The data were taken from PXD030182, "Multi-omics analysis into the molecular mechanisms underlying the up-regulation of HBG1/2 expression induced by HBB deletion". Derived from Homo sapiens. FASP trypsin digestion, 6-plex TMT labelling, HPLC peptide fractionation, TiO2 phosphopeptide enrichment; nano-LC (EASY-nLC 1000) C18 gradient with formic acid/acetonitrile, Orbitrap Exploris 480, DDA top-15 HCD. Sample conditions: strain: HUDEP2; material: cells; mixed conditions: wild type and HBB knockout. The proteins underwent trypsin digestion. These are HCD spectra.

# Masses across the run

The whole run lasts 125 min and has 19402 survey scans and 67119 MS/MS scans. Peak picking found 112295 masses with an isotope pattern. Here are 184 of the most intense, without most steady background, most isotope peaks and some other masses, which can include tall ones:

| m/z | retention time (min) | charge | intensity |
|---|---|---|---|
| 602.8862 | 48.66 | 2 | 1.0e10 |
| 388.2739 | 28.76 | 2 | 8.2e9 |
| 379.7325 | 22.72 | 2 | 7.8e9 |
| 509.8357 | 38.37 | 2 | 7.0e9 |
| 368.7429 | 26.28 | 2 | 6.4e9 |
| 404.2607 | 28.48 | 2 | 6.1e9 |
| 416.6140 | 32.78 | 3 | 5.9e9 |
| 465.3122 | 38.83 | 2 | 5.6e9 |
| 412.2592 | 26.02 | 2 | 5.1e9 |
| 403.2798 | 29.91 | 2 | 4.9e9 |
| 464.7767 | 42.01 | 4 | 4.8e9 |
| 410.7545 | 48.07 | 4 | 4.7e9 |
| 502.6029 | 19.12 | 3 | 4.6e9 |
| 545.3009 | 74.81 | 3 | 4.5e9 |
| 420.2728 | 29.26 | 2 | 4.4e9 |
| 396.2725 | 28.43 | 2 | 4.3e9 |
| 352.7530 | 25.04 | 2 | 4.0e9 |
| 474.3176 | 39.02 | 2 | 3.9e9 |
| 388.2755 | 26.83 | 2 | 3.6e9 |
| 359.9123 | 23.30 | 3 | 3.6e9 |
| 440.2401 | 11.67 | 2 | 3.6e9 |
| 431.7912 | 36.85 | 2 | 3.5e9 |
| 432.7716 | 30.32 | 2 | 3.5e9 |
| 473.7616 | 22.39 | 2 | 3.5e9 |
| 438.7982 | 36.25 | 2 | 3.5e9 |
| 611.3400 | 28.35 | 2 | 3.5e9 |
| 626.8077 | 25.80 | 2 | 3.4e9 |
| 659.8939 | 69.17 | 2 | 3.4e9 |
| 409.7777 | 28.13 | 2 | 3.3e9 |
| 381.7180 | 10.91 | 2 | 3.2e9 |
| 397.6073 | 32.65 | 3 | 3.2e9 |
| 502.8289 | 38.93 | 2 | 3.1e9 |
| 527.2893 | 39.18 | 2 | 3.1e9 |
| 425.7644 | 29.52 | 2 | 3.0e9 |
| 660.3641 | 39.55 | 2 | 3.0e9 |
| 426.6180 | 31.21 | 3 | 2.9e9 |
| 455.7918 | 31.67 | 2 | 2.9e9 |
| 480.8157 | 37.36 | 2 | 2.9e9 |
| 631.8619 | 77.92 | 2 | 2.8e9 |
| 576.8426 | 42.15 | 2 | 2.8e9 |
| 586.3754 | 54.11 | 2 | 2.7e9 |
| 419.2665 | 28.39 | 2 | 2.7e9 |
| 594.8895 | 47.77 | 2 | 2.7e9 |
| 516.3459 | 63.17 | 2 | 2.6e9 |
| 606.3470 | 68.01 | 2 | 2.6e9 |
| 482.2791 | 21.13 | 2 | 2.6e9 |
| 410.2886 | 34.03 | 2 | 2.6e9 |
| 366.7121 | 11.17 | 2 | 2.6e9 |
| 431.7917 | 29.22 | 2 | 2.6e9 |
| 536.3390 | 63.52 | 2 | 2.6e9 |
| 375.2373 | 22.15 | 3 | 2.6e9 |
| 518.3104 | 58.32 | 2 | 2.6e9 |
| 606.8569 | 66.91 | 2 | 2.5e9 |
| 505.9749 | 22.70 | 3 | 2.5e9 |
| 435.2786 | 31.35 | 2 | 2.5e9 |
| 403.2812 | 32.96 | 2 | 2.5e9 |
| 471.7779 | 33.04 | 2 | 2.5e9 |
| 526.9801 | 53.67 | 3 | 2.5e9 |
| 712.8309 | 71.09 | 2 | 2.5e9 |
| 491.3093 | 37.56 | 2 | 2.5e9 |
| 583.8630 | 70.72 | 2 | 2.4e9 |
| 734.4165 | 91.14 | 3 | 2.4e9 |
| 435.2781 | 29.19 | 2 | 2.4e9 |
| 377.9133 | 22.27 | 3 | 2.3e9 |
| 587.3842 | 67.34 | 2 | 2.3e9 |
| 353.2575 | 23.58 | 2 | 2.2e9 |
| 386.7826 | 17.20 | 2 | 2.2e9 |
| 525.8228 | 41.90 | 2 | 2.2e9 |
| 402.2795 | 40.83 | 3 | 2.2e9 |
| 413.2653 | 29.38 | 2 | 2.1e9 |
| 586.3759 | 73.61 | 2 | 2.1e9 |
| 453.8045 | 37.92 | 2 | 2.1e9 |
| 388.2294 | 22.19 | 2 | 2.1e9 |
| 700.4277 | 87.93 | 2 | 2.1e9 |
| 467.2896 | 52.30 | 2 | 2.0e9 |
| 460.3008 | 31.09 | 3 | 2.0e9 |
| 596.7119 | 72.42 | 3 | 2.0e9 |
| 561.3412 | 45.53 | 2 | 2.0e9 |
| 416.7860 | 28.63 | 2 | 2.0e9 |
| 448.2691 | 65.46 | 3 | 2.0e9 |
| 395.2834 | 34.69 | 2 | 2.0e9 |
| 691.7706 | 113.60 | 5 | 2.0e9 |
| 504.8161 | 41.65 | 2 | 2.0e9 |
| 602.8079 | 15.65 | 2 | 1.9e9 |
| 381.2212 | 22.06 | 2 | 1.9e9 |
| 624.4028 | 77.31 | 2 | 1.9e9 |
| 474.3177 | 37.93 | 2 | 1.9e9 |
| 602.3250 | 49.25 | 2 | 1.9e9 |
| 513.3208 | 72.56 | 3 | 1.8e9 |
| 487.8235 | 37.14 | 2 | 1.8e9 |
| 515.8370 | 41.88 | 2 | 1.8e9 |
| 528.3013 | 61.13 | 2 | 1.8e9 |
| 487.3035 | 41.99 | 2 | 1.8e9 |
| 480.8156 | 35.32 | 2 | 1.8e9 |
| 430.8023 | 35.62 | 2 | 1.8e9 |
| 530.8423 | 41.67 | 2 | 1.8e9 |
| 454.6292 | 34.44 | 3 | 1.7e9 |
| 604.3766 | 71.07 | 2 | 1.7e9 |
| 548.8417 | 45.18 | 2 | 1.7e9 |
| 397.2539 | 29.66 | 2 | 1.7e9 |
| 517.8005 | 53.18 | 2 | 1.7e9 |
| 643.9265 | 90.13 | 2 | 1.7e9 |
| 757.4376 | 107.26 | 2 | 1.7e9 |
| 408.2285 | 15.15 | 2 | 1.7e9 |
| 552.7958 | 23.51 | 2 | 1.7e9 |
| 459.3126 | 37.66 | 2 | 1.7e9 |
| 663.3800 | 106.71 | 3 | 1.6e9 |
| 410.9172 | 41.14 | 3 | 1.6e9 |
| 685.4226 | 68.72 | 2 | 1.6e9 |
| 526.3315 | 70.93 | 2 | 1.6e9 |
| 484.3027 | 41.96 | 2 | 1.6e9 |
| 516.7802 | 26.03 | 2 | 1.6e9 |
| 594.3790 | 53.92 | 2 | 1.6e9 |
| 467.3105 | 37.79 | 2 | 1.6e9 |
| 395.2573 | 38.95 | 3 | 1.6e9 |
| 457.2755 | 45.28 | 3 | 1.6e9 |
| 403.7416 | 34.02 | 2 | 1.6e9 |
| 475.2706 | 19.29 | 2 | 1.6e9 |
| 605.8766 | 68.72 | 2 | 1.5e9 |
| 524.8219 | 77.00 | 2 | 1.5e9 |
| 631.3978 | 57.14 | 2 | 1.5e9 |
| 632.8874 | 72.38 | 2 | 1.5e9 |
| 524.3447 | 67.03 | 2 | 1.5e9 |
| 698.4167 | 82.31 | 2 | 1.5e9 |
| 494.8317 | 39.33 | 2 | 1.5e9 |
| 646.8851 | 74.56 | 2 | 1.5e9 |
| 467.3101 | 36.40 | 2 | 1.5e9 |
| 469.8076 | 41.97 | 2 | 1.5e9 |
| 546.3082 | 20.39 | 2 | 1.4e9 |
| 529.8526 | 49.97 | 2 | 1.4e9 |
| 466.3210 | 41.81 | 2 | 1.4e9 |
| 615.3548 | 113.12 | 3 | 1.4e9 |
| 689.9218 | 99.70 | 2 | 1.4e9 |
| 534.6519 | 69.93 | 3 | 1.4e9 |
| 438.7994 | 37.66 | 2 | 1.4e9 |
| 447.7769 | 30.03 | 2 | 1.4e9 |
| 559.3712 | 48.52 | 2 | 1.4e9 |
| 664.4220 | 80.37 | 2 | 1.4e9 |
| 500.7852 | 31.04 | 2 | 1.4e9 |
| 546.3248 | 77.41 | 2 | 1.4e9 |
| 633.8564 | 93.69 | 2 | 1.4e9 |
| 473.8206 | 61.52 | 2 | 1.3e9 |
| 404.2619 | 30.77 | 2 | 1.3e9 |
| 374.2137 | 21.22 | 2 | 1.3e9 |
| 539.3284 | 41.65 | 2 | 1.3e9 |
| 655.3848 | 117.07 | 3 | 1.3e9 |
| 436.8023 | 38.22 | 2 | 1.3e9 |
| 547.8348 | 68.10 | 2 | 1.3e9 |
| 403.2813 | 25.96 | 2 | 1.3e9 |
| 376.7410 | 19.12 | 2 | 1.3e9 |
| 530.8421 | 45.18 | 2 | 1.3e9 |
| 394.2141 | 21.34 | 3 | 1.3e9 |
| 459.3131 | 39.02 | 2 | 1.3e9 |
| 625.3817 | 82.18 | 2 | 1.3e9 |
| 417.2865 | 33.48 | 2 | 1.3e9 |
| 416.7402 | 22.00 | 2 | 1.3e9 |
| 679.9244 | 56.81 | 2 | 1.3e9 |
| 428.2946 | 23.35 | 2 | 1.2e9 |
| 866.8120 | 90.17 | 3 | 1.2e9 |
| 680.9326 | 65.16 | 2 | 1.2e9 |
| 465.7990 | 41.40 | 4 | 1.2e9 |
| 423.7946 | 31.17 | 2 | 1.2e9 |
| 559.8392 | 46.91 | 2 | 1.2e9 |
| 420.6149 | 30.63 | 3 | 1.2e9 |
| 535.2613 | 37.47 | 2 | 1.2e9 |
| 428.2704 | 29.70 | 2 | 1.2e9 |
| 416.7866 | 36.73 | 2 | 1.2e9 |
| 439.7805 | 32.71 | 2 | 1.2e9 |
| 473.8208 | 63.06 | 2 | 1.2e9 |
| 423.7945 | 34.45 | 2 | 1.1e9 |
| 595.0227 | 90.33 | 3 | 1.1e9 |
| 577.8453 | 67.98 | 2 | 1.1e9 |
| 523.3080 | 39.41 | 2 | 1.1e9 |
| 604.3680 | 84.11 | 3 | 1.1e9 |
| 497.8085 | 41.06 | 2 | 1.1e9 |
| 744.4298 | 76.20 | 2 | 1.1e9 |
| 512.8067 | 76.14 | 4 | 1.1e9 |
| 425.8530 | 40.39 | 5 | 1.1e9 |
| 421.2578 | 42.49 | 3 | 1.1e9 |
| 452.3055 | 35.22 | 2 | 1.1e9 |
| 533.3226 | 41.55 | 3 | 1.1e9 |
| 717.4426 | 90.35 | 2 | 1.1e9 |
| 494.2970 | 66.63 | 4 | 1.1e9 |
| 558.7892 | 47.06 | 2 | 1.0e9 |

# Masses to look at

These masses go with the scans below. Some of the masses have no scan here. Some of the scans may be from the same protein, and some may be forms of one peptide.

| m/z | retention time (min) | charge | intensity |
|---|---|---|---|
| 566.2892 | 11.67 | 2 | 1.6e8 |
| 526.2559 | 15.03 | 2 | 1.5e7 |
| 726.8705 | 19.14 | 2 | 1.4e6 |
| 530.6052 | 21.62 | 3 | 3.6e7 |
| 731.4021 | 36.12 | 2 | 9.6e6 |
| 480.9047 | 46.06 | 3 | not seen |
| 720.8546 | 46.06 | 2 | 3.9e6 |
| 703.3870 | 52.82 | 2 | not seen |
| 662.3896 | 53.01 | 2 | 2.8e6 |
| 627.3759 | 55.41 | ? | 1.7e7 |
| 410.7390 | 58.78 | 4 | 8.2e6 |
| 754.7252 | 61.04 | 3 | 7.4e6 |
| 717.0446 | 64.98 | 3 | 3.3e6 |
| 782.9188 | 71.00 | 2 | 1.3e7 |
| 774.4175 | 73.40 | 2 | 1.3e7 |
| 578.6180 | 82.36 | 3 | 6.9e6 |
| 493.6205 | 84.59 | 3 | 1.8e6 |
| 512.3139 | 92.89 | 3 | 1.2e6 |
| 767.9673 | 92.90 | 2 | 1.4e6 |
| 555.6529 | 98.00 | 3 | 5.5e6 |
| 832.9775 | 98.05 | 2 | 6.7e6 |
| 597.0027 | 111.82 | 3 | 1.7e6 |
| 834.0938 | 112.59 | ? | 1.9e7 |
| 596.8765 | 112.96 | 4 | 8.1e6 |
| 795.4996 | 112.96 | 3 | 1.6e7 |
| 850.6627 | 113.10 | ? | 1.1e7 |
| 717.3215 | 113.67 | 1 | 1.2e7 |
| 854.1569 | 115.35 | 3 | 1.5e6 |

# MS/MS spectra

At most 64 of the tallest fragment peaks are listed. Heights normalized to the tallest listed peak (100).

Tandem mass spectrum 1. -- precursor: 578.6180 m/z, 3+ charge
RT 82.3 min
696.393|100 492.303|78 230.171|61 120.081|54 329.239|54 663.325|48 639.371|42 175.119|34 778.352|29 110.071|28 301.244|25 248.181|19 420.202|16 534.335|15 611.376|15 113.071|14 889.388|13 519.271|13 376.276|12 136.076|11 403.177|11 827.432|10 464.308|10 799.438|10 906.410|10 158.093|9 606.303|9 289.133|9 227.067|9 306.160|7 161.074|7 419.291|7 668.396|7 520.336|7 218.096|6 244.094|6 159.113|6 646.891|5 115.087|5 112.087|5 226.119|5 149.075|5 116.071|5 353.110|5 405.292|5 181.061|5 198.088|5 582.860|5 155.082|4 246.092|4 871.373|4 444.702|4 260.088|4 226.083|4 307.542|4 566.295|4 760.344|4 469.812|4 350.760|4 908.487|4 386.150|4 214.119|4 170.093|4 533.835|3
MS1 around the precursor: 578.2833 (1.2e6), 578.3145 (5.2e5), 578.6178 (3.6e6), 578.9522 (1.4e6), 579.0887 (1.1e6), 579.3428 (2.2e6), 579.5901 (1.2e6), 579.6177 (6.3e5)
Interpretation: (+229.16)-VYFGMQDGSVNMR picked at isotope +1
Match confidence: 99%
Source protein: Ribose-5-phosphate isomerase (RPIA, P49247)
Peak annotations: immonium R-NH3 = 112.09; immonium F = 120.08; immonium Y = 136.08; y1-NH3 = 158.09; y1 = 175.12; internal VN = 214.12; internal NM-CO = 218.10; whole tag = 230.17; internal QD = 244.09; internal NM = 246.09; internal DGS = 260.09; y2-NH3 = 289.13; a1 = 301.24; y2 = 306.16; b1 = 329.24; y3-NH3 = 403.18; y3 = 420.20; y8-H2O++ = 444.70; a2 = 464.31; b2 = 492.30; y4 = 519.27; y5 = 606.30; a3 = 611.38; b3 = 639.37; y6 = 663.33; a4 = 668.40; b4 = 696.39; y7-H2O = 760.34; y7 = 778.35; a5 = 799.44; b5 = 827.43; y8-NH3 = 889.39; y8 = 906.41

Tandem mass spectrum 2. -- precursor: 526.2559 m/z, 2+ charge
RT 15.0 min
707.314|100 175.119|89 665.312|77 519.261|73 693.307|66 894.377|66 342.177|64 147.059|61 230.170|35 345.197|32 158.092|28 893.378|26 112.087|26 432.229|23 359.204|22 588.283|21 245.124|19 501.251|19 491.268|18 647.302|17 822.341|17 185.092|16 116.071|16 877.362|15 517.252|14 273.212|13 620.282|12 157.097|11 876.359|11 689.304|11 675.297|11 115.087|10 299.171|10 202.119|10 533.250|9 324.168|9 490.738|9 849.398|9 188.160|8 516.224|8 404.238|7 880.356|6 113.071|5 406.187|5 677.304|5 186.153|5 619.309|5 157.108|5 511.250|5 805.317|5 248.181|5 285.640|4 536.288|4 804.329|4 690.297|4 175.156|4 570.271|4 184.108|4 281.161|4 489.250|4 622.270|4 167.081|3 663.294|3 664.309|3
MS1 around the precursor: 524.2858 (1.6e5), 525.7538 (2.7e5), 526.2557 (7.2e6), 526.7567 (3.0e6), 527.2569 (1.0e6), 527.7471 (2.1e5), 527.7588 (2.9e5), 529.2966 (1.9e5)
Interpretation: [+229.1629]-DSSC[+71.0371]PSR
Match confidence: 90%
Source protein: Rho GTPase-activating protein 15 (ARHGAP15, Q53QZ3)
Peak annotations: immonium R-NH3 = 112.09; internal PS-CO = 157.10; y1-H2O = 157.11; y1-NH3 = 158.09; internal PS-H2O = 167.08; y1 = 175.12; internal PS = 185.09; whole tag = 230.17; y2-NH3 = 245.12; y3-NH3 = 342.18; b1 = 345.20; y3 = 359.20; a2 = 404.24; b2 = 432.23; a3 = 491.27; b3-H2O = 501.25; y4-NH3 = 516.22; precursor-H2O++ = 517.25; b3 = 519.26; y4 = 533.25; y5 = 620.28; a4 = 665.31; b4-H2O = 675.30; y6-H2O = 689.30; b4 = 693.31; y6 = 707.31

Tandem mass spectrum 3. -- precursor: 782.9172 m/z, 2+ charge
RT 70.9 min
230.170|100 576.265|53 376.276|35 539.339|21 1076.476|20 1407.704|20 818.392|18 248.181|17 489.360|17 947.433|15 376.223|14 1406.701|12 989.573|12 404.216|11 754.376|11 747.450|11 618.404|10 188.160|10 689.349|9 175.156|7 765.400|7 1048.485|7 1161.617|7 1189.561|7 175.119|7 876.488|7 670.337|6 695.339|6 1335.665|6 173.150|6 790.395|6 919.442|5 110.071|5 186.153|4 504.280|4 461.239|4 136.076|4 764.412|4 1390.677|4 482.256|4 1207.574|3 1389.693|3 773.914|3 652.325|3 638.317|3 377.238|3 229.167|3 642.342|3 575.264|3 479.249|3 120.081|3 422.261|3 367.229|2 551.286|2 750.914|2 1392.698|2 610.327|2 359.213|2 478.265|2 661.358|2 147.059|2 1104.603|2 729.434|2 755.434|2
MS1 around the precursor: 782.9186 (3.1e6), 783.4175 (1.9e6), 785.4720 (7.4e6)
Interpretation: [+229.1629]-C[+71.0371]GDLEEELK[+229.1629]
Match confidence: 90%
Source protein: Isoform 2 of Tropomyosin alpha-4 chain (TPM4, P67936-2) (or a close relative)
Peak annotations: whole tag = 230.17; a1 = 376.22; y1 = 376.28; b1 = 404.22; b2 = 461.24; y2 = 489.36; b3 = 576.27; y3 = 618.40; a4 = 661.36; b4 = 689.35; y4-H2O = 729.43; y4 = 747.45; precursor-H2O++ = 773.91; a5 = 790.40; b5 = 818.39; y5 = 876.49; a6 = 919.44; b6 = 947.43; y6 = 989.57; a7 = 1048.49; b7 = 1076.48; y7 = 1104.60; y8 = 1161.62; b8 = 1189.56

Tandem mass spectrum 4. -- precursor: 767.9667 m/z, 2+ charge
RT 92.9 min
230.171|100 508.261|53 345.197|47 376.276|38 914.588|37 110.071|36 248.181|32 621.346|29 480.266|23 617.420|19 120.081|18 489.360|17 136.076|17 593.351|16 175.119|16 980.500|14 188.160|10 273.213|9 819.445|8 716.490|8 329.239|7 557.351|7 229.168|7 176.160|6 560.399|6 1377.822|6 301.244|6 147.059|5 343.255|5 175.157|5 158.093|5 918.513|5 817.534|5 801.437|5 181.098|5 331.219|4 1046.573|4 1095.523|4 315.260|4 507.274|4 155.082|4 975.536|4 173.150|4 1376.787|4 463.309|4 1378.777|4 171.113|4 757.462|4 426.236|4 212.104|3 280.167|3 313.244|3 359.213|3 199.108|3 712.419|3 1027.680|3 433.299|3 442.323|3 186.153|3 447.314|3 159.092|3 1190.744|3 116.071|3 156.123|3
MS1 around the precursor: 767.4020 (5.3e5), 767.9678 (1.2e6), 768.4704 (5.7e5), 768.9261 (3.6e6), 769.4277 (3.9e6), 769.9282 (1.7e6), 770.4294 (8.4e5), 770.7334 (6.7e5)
Interpretation: (+229.16)-DYLPTVGALK(+229.16)
Match confidence: 99%
Source protein: Mdm2-binding protein (MTBP, Q96DY7)
Peak annotations: immonium Y = 136.08; internal PT-CO = 171.11; internal PT-H2O = 181.10; internal PT = 199.11; whole tag = 230.17; b1 = 345.20; y1 = 376.28; internal PTVGA = 426.24; a2 = 480.27; y2 = 489.36; b2 = 508.26; y3 = 560.40; a3 = 593.35; y4 = 617.42; b3 = 621.35; y5 = 716.49; b5-H2O = 801.44; y6 = 817.53; b5 = 819.45; y7 = 914.59; b6 = 918.51; b7 = 975.54; y8 = 1027.68; b8 = 1046.57; y9 = 1190.74

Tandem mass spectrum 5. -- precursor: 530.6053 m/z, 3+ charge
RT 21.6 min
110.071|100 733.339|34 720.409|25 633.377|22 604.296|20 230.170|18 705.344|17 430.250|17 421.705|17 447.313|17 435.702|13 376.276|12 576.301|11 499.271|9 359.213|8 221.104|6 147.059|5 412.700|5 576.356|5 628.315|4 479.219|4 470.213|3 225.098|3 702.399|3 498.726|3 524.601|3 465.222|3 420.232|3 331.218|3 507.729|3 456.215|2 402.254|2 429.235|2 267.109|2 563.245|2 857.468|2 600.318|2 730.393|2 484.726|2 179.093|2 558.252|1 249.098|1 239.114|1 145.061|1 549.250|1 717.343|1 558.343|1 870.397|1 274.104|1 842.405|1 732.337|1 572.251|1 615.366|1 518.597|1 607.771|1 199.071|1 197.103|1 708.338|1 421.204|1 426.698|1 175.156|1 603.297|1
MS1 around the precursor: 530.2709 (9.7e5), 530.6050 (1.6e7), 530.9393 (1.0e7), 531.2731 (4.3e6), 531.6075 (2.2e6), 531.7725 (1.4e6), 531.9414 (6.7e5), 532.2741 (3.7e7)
Interpretation: [+229.1629]-EAC[+71.0371]EHSGEAK[+229.1629]
Match confidence: 90%
Source protein: Single-stranded DNA-binding protein 4 (SSBP4, Q9BWG4)
Peak annotations: immonium H = 110.07; internal SG = 145.06; internal HS-CO = 197.10; internal HS = 225.10; whole tag = 230.17; internal EH-CO = 239.11; internal EH-H2O = 249.10; internal EH = 267.11; internal SGE = 274.10; a1 = 331.22; b1 = 359.21; y1 = 376.28; a2 = 402.25; y6-H2O++ = 420.23; b5-H2O++ = 426.70; y6++ = 429.24; b2 = 430.25; b5++ = 435.70; y2 = 447.31; b6-H2O++ = 470.21; b6++ = 479.22; b7-H2O++ = 498.73; b7++ = 507.73; precursor-H2O+++ = 524.60; y3-H2O = 558.34; b8-H2O++ = 563.25; b8++ = 572.25; a3 = 576.30; y3 = 576.36; b3 = 604.30; b9++ = 607.77; y4-H2O = 615.37; y4 = 633.38; y5-H2O = 702.40; a4 = 705.34; y5 = 720.41; b4 = 733.34; a5 = 842.41; y6 = 857.47; b5 = 870.40

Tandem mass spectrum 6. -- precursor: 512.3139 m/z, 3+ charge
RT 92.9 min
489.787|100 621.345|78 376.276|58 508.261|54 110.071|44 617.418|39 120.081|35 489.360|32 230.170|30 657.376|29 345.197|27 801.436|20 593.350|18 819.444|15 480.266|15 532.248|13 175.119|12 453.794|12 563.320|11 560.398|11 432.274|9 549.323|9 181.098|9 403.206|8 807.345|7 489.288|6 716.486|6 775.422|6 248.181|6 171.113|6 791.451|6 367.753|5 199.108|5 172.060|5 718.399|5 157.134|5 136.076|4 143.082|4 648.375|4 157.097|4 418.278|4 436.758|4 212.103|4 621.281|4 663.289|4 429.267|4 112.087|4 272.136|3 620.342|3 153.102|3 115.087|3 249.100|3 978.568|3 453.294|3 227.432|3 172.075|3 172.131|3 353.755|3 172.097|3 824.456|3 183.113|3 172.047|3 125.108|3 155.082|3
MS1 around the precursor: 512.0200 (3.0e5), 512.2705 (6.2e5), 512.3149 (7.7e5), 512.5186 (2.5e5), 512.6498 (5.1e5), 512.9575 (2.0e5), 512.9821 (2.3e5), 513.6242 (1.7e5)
The same neutral mass as scan 4, in a different charge state and at about the same time. The peaks in common include scan 4's b2, b3, b5, y1, y2, y3, y4 and y5.
Interpretation: (+229.16)-DYLPTVGALK(+229.16)
Match confidence: 99%
Source protein: Mdm2-binding protein (MTBP, Q96DY7)
Peak annotations: immonium Y = 136.08; internal VG = 157.10; internal PT-CO = 171.11; internal PT-H2O = 181.10; internal PT = 199.11; whole tag = 230.17; b1 = 345.20; y1 = 376.28; a2 = 480.27; y2 = 489.36; b2 = 508.26; y3 = 560.40; a3 = 593.35; y4 = 617.42; b3 = 621.35; y5 = 716.49; b4 = 718.40; a5 = 791.45; b5-H2O = 801.44; b5 = 819.44

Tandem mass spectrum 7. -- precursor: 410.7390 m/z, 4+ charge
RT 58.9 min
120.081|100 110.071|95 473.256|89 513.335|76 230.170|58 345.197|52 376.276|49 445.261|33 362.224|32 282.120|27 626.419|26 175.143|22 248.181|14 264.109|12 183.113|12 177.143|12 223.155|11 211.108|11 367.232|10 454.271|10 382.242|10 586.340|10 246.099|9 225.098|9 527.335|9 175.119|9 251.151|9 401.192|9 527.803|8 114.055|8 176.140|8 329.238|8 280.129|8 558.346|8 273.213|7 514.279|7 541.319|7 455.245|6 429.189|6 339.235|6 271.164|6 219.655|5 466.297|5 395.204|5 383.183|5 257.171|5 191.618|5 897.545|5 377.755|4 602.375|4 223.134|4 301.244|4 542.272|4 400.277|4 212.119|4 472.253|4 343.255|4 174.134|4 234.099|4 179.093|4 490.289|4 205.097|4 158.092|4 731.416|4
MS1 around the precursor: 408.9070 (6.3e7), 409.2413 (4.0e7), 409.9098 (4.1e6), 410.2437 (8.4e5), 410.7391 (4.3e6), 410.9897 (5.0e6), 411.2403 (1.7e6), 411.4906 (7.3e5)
Interpretation: (+229.16)-DQIFGSHLHK(+229.16)
Match confidence: 99%
Source protein: Rho GTPase-activating protein 15 (ARHGAP15, Q53QZ3)
Peak annotations: immonium H = 110.07; immonium F = 120.08; internal FG = 205.10; internal HL-CO = 223.16; internal SH = 225.10; whole tag = 230.17; internal HL = 251.15; y2++ = 257.17; internal GSH-H2O = 264.11; internal GSH = 282.12; b1 = 345.20; y1 = 376.28; y4++ = 382.24; internal GSHL = 395.20; internal FGSH = 429.19; a2 = 445.26; y6++ = 454.27; b2-H2O = 455.25; b2 = 473.26; y2 = 513.34; y7++ = 527.80; a3 = 558.35; b3 = 586.34; y3 = 626.42

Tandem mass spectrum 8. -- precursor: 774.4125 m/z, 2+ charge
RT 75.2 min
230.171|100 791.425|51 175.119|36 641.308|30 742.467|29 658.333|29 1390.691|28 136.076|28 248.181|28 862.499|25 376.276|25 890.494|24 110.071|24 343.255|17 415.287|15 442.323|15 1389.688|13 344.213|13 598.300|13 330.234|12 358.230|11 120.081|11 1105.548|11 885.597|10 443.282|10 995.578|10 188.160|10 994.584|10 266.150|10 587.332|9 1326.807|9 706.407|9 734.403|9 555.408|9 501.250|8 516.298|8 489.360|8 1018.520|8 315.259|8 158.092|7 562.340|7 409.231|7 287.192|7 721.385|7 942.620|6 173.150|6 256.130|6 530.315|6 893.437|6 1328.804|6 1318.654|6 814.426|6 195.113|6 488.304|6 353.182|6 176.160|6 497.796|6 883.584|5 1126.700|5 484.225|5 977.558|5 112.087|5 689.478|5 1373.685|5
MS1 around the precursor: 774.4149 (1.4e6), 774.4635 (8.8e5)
Interpretation: (+229.16)-GGVSGFGVPPASMR
Match confidence: 99%
Source protein: Derlin-1 (DERL1, Q9BUN8)
Peak annotations: immonium R-NH3 = 112.09; immonium F = 120.08; y1-NH3 = 158.09; y1 = 175.12; whole tag = 230.17; internal PAS = 256.13; internal PPA = 266.15; b1 = 287.19; b2 = 344.21; internal PPAS = 353.18; a3 = 415.29; b3 = 443.28; internal PPASM = 484.23; y10-NH3++ = 501.25; b4 = 530.32; b5 = 587.33; y6-NH3 = 641.31; y6 = 658.33; a6 = 706.41; b6 = 734.40; b7 = 791.43; y8 = 814.43; a8 = 862.50; b8 = 890.49; y10 = 1018.52; y11 = 1105.55

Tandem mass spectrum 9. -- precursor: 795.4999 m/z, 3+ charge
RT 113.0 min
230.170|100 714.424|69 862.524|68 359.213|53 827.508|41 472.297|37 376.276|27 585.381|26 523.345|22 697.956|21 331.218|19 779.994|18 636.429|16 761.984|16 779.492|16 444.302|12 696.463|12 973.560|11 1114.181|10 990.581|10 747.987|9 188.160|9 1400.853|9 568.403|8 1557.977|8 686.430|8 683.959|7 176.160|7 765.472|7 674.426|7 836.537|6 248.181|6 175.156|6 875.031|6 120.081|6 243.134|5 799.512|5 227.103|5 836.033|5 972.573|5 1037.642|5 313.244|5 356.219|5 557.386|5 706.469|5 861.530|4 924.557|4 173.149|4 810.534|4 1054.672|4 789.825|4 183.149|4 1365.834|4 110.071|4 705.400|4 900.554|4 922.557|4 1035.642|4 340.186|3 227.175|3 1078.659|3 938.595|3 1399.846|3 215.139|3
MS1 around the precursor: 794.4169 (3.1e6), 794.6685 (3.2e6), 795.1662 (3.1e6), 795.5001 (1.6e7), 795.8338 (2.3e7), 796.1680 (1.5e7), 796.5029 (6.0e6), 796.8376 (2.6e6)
Interpretation: (+229.16)-EIIELPLK(+229.16)QPELFK(+229.16)
Match confidence: 99%
Source protein: ATPase family gene 2 protein homolog A (AFG2A, Q8NB90)
Peak annotations: immonium F = 120.08; internal IE-CO = 215.14; internal PE = 227.10; internal II = 227.18; whole tag = 230.17; internal IE = 243.13; a1 = 331.22; internal ELP = 340.19; internal IIE = 356.22; b1 = 359.21; y1 = 376.28; a2 = 444.30; b2 = 472.30; y2 = 523.35; a3 = 557.39; internal PLK(+229.16) = 568.40; b3 = 585.38; y3 = 636.43; y7++ = 674.43; a4 = 686.43; internal PLK(+229.16)Q = 696.46; b8++ = 697.96; b4 = 714.42; b9++ = 761.98; y4 = 765.47; y9++ = 779.49; y9++ 13C = 779.99; precursor-NH3+++ = 789.83; a5 = 799.51; b5 = 827.51; y10++ = 836.03; y10++ 13C = 836.54; y5 = 862.52; b11++ = 875.03; y11++ = 900.55; internal PLK(+229.16)QPE = 922.56; b6 = 924.56; y6-H2O = 972.57; y6-NH3 = 973.56; y6 = 990.58; b7 = 1037.64; y9 = 1557.98

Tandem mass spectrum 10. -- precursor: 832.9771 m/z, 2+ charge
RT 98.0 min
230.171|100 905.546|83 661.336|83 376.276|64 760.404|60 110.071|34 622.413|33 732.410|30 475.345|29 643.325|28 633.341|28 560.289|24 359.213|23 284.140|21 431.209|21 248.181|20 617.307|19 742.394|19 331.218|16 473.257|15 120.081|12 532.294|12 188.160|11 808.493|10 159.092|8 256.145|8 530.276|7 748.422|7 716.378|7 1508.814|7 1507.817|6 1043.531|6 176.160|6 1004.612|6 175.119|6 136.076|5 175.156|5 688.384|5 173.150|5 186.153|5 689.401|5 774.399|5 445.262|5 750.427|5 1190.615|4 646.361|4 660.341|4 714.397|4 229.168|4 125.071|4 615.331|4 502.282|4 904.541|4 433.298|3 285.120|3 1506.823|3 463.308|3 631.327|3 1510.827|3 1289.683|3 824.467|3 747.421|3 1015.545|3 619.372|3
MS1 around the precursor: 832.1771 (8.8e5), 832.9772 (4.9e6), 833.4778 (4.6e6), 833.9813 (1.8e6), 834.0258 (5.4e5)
Interpretation: (+229.16)-ENSTVPWFVK(+229.16)
Match confidence: 99%
Source protein: Rho GTPase-activating protein 15 (ARHGAP15, Q53QZ3)
Peak annotations: immonium F = 120.08; immonium W = 159.09; whole tag = 230.17; internal PW-CO = 256.15; internal PW = 284.14; a1 = 331.22; b1 = 359.21; y1 = 376.28; internal PWF = 431.21; a2 = 445.26; b2 = 473.26; y2 = 475.35; internal VPWF = 530.28; a3 = 532.29; b3 = 560.29; y3 = 622.41; a4 = 633.34; b4-H2O = 643.33; b4 = 661.34; a5 = 732.41; b5-H2O = 742.39; b5 = 760.40; y4 = 808.49; precursor-NH3++ = 824.47; y5 = 905.55; y6 = 1004.61; a7 = 1015.55; b7 = 1043.53; b8 = 1190.62; b9 = 1289.68

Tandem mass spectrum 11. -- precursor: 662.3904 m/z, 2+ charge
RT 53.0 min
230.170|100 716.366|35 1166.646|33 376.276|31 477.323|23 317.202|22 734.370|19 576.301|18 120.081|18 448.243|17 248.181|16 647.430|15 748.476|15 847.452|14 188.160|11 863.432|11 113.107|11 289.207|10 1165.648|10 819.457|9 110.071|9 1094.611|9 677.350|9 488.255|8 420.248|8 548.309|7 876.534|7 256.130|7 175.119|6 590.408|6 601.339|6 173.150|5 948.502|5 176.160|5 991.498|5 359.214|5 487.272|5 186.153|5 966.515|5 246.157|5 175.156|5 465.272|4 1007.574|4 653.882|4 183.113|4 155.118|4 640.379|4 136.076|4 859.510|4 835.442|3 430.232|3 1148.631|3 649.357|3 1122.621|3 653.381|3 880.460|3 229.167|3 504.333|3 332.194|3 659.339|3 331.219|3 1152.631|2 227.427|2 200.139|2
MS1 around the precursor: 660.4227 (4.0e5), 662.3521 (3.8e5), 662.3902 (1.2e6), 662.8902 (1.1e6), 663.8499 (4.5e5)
Interpretation: (+229.16)-SMQTGITK(+229.16)
Match confidence: 99%
Source protein: Ubiquitin carboxyl-terminal hydrolase 37 (USP37, Q86T82)
Peak annotations: whole tag = 230.17; a1 = 289.21; b1 = 317.20; y1 = 376.28; a2 = 420.25; b2-H2O = 430.23; b2 = 448.24; y2 = 477.32; a3 = 548.31; b3 = 576.30; y3 = 590.41; y4 = 647.43; a4 = 649.36; precursor-H2O++ = 653.38; precursor-NH3++ = 653.88; b4-H2O = 659.34; b4 = 677.35; b5-H2O = 716.37; b5 = 734.37; y5 = 748.48; a6 = 819.46; b6 = 847.45; y6-NH3 = 859.51; y6 = 876.53; b7 = 948.50; y7 = 1007.57

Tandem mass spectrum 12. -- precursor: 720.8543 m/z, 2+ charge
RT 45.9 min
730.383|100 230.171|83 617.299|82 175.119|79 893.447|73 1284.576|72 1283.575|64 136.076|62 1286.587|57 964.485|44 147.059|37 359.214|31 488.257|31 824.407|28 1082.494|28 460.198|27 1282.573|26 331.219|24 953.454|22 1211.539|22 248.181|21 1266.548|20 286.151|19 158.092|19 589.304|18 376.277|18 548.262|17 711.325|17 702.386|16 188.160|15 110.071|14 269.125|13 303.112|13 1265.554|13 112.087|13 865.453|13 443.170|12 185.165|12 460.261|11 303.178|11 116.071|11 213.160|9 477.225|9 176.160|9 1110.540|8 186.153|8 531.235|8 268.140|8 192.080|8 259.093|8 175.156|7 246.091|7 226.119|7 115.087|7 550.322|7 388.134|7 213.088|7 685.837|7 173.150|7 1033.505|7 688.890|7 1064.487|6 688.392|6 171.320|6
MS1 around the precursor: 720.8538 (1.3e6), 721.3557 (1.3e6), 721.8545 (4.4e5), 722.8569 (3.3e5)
Interpretation: [+229.1629]-EEELYAC[+71.0371]QR
Match confidence: 90%
Source protein: Transmembrane protein 59 (TMEM59, Q9BXS4)
Peak annotations: immonium R-NH3 = 112.09; immonium Y = 136.08; y1-NH3 = 158.09; y1 = 175.12; whole tag = 230.17; internal AC[+71.0371] = 246.09; internal EE = 259.09; y2-NH3 = 286.15; internal C[+71.0371]Q = 303.11; y2 = 303.18; a1 = 331.22; b1 = 359.21; y3-NH3 = 460.20; a2 = 460.26; y3 = 477.23; b2 = 488.26; y4-NH3 = 531.24; y4 = 548.26; a3 = 589.30; b3 = 617.30; a4 = 702.39; y5 = 711.33; b4 = 730.38; y6 = 824.41; a5 = 865.45; b5 = 893.45; y7 = 953.45; b6 = 964.49; y8-H2O = 1064.49; y8 = 1082.49

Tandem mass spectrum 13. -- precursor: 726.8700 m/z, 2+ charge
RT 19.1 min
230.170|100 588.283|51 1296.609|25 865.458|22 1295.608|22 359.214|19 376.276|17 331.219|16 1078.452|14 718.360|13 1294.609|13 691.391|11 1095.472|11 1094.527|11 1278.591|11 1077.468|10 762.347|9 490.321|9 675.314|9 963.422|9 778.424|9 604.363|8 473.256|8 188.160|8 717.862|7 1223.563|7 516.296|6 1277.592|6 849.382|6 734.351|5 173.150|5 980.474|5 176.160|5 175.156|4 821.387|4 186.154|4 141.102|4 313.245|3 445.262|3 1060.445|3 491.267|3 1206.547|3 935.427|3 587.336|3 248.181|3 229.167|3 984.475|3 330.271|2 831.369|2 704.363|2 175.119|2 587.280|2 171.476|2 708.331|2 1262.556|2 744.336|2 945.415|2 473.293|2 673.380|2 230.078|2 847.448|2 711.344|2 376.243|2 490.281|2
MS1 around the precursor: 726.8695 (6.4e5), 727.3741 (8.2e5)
Interpretation: (+229.16)-ENDSSSNNK(+229.16)
Match confidence: 99%
Source protein: Ubiquitin carboxyl-terminal hydrolase 37 (USP37, Q86T82)
Peak annotations: internal ND = 230.08; whole tag = 230.17; a1 = 331.22; b1 = 359.21; y1 = 376.28; a2 = 445.26; b2 = 473.26; y2-NH3 = 473.29; y2 = 490.32; y3-NH3 = 587.34; b3 = 588.28; y3 = 604.36; y4-H2O = 673.38; b4 = 675.31; y4 = 691.39; precursor-H2O++ = 717.86; precursor-NH3++ = 718.36; a5 = 734.35; b5-H2O = 744.34; b5 = 762.35; y5 = 778.42; a6 = 821.39; b6-H2O = 831.37; y6-H2O = 847.45; b6 = 849.38; y6 = 865.46; a7 = 935.43; b7-H2O = 945.42; b7 = 963.42; b8-NH3 = 1060.45; b8 = 1077.47; y8 = 1094.53

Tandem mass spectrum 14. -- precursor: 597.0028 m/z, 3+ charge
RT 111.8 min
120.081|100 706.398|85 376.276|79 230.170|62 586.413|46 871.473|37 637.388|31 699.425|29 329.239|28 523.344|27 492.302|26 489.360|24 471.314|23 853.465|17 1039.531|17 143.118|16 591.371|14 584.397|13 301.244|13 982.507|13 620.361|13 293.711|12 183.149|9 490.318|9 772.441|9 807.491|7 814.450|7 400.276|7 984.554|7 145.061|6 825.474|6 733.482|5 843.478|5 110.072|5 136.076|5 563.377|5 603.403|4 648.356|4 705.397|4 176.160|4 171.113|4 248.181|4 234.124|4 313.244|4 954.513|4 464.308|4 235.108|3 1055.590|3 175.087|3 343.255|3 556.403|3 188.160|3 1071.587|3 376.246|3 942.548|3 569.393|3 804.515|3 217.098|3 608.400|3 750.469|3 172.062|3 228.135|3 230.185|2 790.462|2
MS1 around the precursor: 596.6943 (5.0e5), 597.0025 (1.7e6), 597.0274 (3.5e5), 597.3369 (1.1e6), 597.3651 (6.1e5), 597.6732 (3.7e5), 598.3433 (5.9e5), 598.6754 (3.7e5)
Interpretation: (+229.16)-VYVDFEGINFK(+229.16)
Match confidence: 99%
Source protein: Histone-lysine N-methyltransferase 2B (KMT2B, Q9UMN6)
Peak annotations: immonium F = 120.08; immonium Y = 136.08; internal GI-CO = 143.12; internal GI = 171.11; internal IN = 228.14; whole tag = 230.17; a1 = 301.24; b1 = 329.24; y1 = 376.28; a2 = 464.31; b2 = 492.30; y2 = 523.34; a3 = 563.38; b3 = 591.37; y3-NH3 = 620.36; y3 = 637.39; b4 = 706.40; y4 = 750.47; y5-NH3 = 790.46; y5 = 807.49; a5 = 825.47; b5 = 853.47; a6 = 954.51; b6 = 982.51; b7 = 1039.53
Probably mixed in: (+229.16)-LLNSDLGELINK(+229.16), charge 3, m/z 596.36; its peaks: y2 = 490.32; y3 = 603.40; b5 = 772.44; b7 = 942.55; b8 = 1071.59

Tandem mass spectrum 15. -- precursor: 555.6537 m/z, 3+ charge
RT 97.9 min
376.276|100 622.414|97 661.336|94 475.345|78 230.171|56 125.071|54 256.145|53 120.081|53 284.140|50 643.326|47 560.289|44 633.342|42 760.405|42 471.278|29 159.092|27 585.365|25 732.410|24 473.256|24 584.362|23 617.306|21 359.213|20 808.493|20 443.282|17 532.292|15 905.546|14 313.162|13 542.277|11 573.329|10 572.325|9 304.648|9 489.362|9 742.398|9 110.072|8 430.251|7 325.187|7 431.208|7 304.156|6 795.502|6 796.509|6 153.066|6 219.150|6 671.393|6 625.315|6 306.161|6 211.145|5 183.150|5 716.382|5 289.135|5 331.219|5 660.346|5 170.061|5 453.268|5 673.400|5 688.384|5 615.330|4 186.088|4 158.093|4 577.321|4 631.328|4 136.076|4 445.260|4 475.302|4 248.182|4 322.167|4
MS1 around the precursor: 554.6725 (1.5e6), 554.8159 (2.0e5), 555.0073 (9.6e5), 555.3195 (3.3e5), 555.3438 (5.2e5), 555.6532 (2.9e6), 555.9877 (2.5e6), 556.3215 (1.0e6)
The same neutral mass as scan 10, in a different charge state and at about the same time. The peaks in common include scan 10's b3, b4, b5, y1, y2, y3, y4 and y5.
Interpretation: (+229.16)-ENSTVPWFVK(+229.16)
Match confidence: 99%
Source protein: Rho GTPase-activating protein 15 (ARHGAP15, Q53QZ3)
Peak annotations: immonium F = 120.08; immonium W = 159.09; whole tag = 230.17; internal PW-CO = 256.15; internal PW = 284.14; a1 = 331.22; b1 = 359.21; y1 = 376.28; internal PWF = 431.21; a2 = 445.26; b2 = 473.26; y2 = 475.35; a3 = 532.29; b3-H2O = 542.28; b3 = 560.29; y3 = 622.41; a4 = 633.34; b4-H2O = 643.33; b4 = 661.34; a5 = 732.41; b5-H2O = 742.40; b5 = 760.41; y4 = 808.49; y5 = 905.55

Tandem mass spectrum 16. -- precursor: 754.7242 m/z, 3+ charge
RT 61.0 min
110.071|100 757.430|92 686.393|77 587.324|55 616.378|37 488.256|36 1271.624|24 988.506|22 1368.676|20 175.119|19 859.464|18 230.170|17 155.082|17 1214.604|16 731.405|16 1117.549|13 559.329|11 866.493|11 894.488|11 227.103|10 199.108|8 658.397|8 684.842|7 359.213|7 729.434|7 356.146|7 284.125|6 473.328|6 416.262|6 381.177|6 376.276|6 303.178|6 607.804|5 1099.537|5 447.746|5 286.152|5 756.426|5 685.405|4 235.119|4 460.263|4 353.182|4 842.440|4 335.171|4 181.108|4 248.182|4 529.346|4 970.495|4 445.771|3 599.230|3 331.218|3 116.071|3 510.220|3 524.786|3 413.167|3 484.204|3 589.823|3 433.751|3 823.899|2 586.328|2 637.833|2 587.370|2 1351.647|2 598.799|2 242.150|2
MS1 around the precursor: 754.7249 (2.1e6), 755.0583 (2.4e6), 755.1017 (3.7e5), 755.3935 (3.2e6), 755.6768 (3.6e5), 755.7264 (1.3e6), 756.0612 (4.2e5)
Interpretation: (+229.16)-EEVVAHPGPEEQDSLLQR
Match confidence: 99%
Source protein: Histone-lysine N-methyltransferase 2B (KMT2B, Q9UMN6)
Peak annotations: immonium H = 110.07; internal PG = 155.08; y1 = 175.12; internal PE-CO = 199.11; internal PE = 227.10; whole tag = 230.17; internal HP = 235.12; internal LQ = 242.15; internal GPE = 284.13; y2-NH3 = 286.15; y2 = 303.18; a1 = 331.22; internal PEE = 356.15; b1 = 359.21; internal PGPE = 381.18; internal GPEE = 413.17; y3 = 416.26; b6++ = 447.75; a2 = 460.26; internal PEEQ = 484.20; b2 = 488.26; internal PGPEE = 510.22; b8++ = 524.79; y4 = 529.35; a3 = 559.33; b3 = 587.32; y10-H2O++ = 598.80; internal PEEQD = 599.23; y10++ = 607.80; y5 = 616.38; b10++ = 637.83; a4 = 658.40; y12++ = 684.84; b4 = 686.39; a5 = 729.43; y6 = 731.41; b5 = 757.43; b13++ = 823.90; y7-NH3 = 842.44; y7 = 859.46; a6 = 866.49; b6 = 894.49; y8-H2O = 970.50; y8 = 988.51; y9-H2O = 1099.54; y9 = 1117.55; y10 = 1214.60; y11 = 1271.62; y12-NH3 = 1351.65; y12 = 1368.68

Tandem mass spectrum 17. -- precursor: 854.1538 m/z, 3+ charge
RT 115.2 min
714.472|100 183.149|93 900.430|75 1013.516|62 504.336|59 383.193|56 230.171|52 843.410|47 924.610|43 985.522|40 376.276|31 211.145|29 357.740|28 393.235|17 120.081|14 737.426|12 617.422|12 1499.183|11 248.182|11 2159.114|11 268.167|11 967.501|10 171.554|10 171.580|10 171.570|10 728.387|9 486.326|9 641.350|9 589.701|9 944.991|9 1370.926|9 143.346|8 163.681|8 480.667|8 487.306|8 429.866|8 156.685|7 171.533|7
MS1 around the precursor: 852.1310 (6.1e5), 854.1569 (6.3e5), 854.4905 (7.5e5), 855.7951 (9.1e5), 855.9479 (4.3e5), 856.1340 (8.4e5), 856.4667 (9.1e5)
Interpretation: (+229.16)-YFTSDGLPIGDLQPLPIQK(+229.16)
Match confidence: 99%
Source protein: Mdm2-binding protein (MTBP, Q96DY7)
Peak annotations: immonium F = 120.08; internal LP-CO = 183.15; internal LP = 211.15; whole tag = 230.17; internal GLP = 268.17; y4++ = 357.74; y1 = 376.28; internal DGLP = 383.19; b1 = 393.24; y2-H2O = 486.33; y2-NH3 = 487.31; y2 = 504.34; y3 = 617.42; b3 = 641.35; y4 = 714.47; b4 = 728.39; b5 = 843.41; b6 = 900.43; y6 = 924.61; a7 = 985.52; b7 = 1013.52

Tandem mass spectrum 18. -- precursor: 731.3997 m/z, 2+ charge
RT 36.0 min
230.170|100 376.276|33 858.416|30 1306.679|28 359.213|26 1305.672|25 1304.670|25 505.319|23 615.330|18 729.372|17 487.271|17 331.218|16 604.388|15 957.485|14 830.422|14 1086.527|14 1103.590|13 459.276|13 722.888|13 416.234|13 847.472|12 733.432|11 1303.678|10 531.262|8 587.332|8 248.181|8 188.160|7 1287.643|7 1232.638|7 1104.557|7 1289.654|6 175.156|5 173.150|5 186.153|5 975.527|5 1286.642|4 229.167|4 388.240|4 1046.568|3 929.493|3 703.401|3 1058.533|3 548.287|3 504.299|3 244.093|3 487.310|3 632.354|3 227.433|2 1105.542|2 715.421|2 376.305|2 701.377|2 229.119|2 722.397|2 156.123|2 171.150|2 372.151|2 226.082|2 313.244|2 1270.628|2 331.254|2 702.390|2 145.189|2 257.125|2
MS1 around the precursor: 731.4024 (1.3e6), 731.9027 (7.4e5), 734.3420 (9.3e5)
Interpretation: (+229.16)-EGAQNEVEK(+229.16)
Match confidence: 99%
Source protein: ATPase family gene 2 protein homolog A (AFG2A, Q8NB90)
Peak annotations: internal NE-H2O = 226.08; internal EV = 229.12; whole tag = 230.17; internal NE = 244.09; internal GAQ = 257.13; a1 = 331.22; b1 = 359.21; internal QNE = 372.15; y1 = 376.28; a2 = 388.24; b2 = 416.23; a3 = 459.28; b3 = 487.27; y2-H2O = 487.31; y2 = 505.32; a4 = 587.33; y3 = 604.39; b4 = 615.33; a5 = 701.38; y4-H2O = 715.42; precursor-H2O++ = 722.40; precursor-NH3++ = 722.89; b5 = 729.37; y4 = 733.43; a6 = 830.42; y5 = 847.47; b6 = 858.42; a7 = 929.49; b7 = 957.49; y6 = 975.53; y7 = 1046.57; a8 = 1058.53; b8 = 1086.53; y8 = 1103.59

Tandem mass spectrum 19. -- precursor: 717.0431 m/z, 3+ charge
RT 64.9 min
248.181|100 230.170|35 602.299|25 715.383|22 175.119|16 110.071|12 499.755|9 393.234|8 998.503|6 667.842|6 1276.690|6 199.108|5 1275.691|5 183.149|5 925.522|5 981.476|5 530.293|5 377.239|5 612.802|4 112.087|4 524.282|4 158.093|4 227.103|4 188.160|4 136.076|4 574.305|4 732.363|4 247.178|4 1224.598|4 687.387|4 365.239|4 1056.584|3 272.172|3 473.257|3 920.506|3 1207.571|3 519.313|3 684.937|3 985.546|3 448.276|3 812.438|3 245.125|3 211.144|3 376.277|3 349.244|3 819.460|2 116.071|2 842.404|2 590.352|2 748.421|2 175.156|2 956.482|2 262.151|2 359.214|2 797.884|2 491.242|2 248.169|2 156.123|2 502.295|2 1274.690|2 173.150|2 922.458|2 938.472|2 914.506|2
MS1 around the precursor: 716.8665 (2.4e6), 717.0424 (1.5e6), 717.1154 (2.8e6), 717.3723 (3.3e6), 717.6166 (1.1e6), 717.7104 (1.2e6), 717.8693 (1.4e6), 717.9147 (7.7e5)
Interpretation: (+229.16)-ENELPLPEPEEQSRPR
Match confidence: 99%
Source protein: Histone-lysine N-methyltransferase 2B (KMT2B, Q9UMN6)
Peak annotations: immonium R-NH3 = 112.09; y1-NH3 = 158.09; y1 = 175.12; whole tag = 230.17; y2 = 272.17; b1 = 359.21; b2 = 473.26; y8-NH3++ = 491.24; y8++ = 499.76; a3 = 574.31; b3 = 602.30; y10++ = 612.80; a4 = 687.39; b4 = 715.38; b5 = 812.44; b6 = 925.52; y8-NH3 = 981.48; y8 = 998.50; y10-NH3 = 1207.57; y10 = 1224.60

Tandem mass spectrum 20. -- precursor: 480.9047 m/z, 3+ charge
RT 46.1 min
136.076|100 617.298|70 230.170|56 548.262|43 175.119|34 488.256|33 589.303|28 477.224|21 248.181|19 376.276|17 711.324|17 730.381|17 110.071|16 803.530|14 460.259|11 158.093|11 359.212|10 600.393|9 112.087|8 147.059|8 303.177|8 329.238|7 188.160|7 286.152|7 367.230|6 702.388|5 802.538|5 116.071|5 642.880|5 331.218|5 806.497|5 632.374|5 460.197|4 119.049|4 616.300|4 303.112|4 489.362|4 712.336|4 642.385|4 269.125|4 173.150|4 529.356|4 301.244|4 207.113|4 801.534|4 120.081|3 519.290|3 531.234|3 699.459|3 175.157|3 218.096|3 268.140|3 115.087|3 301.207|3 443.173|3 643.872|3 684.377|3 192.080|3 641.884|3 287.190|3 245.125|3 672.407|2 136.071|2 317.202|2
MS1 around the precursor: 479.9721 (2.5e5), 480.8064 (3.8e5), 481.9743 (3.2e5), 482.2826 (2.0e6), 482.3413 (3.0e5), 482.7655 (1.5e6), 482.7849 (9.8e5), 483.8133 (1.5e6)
Same neutral mass as scan 12, in a different charge state and at about the same time. Shared peaks include scan 12's b2, b3, b4, y1, y2, y3, y4 and y5.
Interpretation: [+229.1629]-EEELYAC[+71.0371]QR
Match confidence: 90%
Source protein: Transmembrane protein 59 (TMEM59, Q9BXS4)
Peak annotations: immonium R-NH3 = 112.09; immonium Y = 136.08; y1-NH3 = 158.09; y1 = 175.12; whole tag = 230.17; y2-NH3 = 286.15; internal C[+71.0371]Q = 303.11; y2 = 303.18; a1 = 331.22; b1 = 359.21; y3-NH3 = 460.20; a2 = 460.26; y3 = 477.22; b2 = 488.26; y4-NH3 = 531.23; y4 = 548.26; a3 = 589.30; b3 = 617.30; a4 = 702.39; y5 = 711.32; b4 = 730.38

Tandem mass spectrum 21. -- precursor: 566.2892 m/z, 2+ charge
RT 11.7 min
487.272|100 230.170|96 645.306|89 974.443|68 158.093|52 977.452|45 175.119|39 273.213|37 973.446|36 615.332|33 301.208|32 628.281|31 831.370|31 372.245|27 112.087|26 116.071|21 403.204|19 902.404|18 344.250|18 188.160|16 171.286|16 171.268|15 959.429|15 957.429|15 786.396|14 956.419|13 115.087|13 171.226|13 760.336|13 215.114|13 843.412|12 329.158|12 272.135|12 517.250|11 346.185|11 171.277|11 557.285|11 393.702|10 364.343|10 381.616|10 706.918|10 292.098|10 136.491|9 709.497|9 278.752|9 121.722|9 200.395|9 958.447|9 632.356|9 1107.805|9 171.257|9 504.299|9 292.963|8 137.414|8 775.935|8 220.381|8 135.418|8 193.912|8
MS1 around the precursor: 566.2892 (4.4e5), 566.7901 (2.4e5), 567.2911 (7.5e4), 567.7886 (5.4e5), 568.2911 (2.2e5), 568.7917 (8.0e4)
Interpretation: (+229.16)-AADQNGGGGR
Match confidence: 99%
Source protein: Derlin-1 (DERL1, Q9BUN8)
Peak annotations: immonium R-NH3 = 112.09; y1-NH3 = 158.09; y1 = 175.12; y2-NH3 = 215.11; whole tag = 230.17; y3-NH3 = 272.14; a1 = 273.21; b1 = 301.21; y4-NH3 = 329.16; a2 = 344.25; y4 = 346.19; b2 = 372.25; y5 = 403.20; b3 = 487.27; y6 = 517.25; precursor-H2O++ = 557.29; b4 = 615.33; y7-NH3 = 628.28; y7 = 645.31; y8 = 760.34; b6 = 786.40; y9 = 831.37; b7 = 843.41

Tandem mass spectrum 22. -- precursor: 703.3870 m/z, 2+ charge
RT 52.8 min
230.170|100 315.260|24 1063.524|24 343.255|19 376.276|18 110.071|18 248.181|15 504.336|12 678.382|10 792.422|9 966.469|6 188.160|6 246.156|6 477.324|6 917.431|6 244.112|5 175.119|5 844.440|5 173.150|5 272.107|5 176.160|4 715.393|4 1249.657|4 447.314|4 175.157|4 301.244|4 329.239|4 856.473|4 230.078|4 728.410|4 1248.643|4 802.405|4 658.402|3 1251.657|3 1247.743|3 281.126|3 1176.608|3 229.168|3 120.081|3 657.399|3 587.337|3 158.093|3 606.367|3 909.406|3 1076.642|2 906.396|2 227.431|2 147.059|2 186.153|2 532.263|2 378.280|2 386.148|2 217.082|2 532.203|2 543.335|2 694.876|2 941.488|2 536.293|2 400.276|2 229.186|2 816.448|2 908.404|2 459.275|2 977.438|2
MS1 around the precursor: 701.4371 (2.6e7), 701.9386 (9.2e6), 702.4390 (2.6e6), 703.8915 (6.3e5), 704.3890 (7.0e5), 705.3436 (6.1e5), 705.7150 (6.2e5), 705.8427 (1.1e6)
Interpretation: [+229.1629]-LPC[+71.0371]NC[+71.0371]GAK[+229.1629]
Match confidence: 90%
Source protein: Histone-lysine N-methyltransferase 2B (KMT2B, Q9UMN6) (or a close relative)
Peak annotations: whole tag = 230.17; a1 = 315.26; b1 = 343.26; y1 = 376.28; internal PC[+71.0371]N = 386.15; y2 = 447.31; y3 = 504.34; y7++ = 532.26; y4 = 678.38; precursor-NH3++ = 694.88; y5 = 792.42; y6 = 966.47; y7 = 1063.52

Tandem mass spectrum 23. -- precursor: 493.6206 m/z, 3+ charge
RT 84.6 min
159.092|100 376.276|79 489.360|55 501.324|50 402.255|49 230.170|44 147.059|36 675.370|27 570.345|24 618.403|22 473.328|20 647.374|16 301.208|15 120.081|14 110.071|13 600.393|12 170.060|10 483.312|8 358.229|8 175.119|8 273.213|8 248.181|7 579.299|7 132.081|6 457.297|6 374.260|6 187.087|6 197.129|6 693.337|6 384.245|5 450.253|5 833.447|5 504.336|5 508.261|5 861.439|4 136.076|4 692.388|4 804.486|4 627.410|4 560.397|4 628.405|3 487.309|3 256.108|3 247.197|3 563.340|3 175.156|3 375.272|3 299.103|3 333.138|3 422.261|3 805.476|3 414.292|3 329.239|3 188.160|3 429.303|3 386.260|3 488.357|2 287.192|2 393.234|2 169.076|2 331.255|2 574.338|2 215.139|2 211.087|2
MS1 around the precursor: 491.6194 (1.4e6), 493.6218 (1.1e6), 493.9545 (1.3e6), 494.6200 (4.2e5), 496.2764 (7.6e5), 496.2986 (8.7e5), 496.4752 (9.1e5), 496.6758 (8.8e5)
Interpretation: [+229.1629]-ATVC[+71.0371]WELK[+229.1629]
Match confidence: 90%
Source protein: Elongator complex protein 6 (ELP6, Q0PNE2)
Peak annotations: immonium W = 159.09; whole tag = 230.17; a1 = 273.21; b1 = 301.21; a2 = 374.26; y1 = 376.28; b2-H2O = 384.25; b2 = 402.26; a3 = 473.33; b3-H2O = 483.31; y2 = 489.36; b3 = 501.32; y3-H2O = 600.39; y3 = 618.40; a4 = 647.37; b4 = 675.37; y4 = 804.49

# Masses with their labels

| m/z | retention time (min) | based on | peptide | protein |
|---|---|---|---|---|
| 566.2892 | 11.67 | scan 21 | (+229.16)-AADQNGGGGR | DERL1 |
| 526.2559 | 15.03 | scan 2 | [+229.1629]-DSSC[+71.0371]PSR | ARHGAP15 |
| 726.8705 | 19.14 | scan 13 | (+229.16)-ENDSSSNNK(+229.16) | USP37 |
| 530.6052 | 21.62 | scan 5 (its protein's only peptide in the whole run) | [+229.1629]-EAC[+71.0371]EHSGEAK[+229.1629] | SSBP4 (rests on one peptide) |
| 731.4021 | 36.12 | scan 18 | (+229.16)-EGAQNEVEK(+229.16) | AFG2A |
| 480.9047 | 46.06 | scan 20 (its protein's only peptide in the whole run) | [+229.1629]-EEELYAC[+71.0371]QR | TMEM59 (rests on one peptide) |
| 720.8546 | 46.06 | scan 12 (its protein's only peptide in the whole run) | [+229.1629]-EEELYAC[+71.0371]QR | TMEM59 (rests on one peptide) |
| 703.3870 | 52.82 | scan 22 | [+229.1629]-LPC[+71.0371]NC[+71.0371]GAK[+229.1629] | KMT2B (or a close relative) |
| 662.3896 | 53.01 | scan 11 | (+229.16)-SMQTGITK(+229.16) | USP37 |
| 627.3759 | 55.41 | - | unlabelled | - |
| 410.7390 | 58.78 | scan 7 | (+229.16)-DQIFGSHLHK(+229.16) | ARHGAP15 |
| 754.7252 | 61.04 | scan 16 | (+229.16)-EEVVAHPGPEEQDSLLQR | KMT2B |
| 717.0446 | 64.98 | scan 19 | (+229.16)-ENELPLPEPEEQSRPR | KMT2B |
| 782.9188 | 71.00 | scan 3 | [+229.1629]-C[+71.0371]GDLEEELK[+229.1629] | TPM4 (or a close relative) |
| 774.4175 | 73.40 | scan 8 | (+229.16)-GGVSGFGVPPASMR | DERL1 |
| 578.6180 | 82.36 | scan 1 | (+229.16)-VYFGMQDGSVNMR picked at isotope +1 | RPIA |
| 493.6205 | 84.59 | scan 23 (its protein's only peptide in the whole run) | [+229.1629]-ATVC[+71.0371]WELK[+229.1629] | ELP6 (rests on one peptide) |
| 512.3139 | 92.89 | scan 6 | (+229.16)-DYLPTVGALK(+229.16) | MTBP |
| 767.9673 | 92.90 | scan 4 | (+229.16)-DYLPTVGALK(+229.16) | MTBP |
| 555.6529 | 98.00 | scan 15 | (+229.16)-ENSTVPWFVK(+229.16) | ARHGAP15 |
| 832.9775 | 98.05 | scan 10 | (+229.16)-ENSTVPWFVK(+229.16) | ARHGAP15 |
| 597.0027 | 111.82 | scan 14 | (+229.16)-VYVDFEGINFK(+229.16) | KMT2B |
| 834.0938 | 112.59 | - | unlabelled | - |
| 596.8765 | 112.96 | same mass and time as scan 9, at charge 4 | (+229.16)-EIIELPLK(+229.16)QPELFK(+229.16) | AFG2A |
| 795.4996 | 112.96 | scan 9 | (+229.16)-EIIELPLK(+229.16)QPELFK(+229.16) | AFG2A |
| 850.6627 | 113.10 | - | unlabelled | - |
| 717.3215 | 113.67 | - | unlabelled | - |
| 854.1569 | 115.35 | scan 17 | (+229.16)-YFTSDGLPIGDLQPLPIQK(+229.16) | MTBP |

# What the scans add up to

- Scans 2, 7, 10 and 15: 3 peptides of Rho GTPase-activating protein 15 (ARHGAP15, Q53QZ3). These scans cover residues 194-200, 276-285 and 290-299 of its 475 residues.
- Scans 4, 6 and 17: 2 peptides of Mdm2-binding protein (MTBP, Q96DY7). These scans cover residues 182-191 and 609-627 of its 904 residues.
- Scans 8 and 21: 2 peptides of Derlin-1 (DERL1, Q9BUN8). These scans cover residues 215-228 and 230-239 of its 251 residues.
- Scans 9 and 18: 2 peptides of ATPase family gene 2 protein homolog A (AFG2A, Q8NB90). These scans cover residues 367-380 and 463-471 of its 893 residues.
- Scans 11 and 13: 2 peptides of Ubiquitin carboxyl-terminal hydrolase 37 (USP37, Q86T82). These scans cover residues 14-21 and 222-230 of its 979 residues.
- Scans 14, 16, 19 and 22: 4 peptides of Histone-lysine N-methyltransferase 2B (KMT2B, Q9UMN6). These scans cover residues 1056-1073, 1110-1125, 1706-1716 and 2701-2708 of its 2715 residues. 1 of the peptides could also come from a close relative.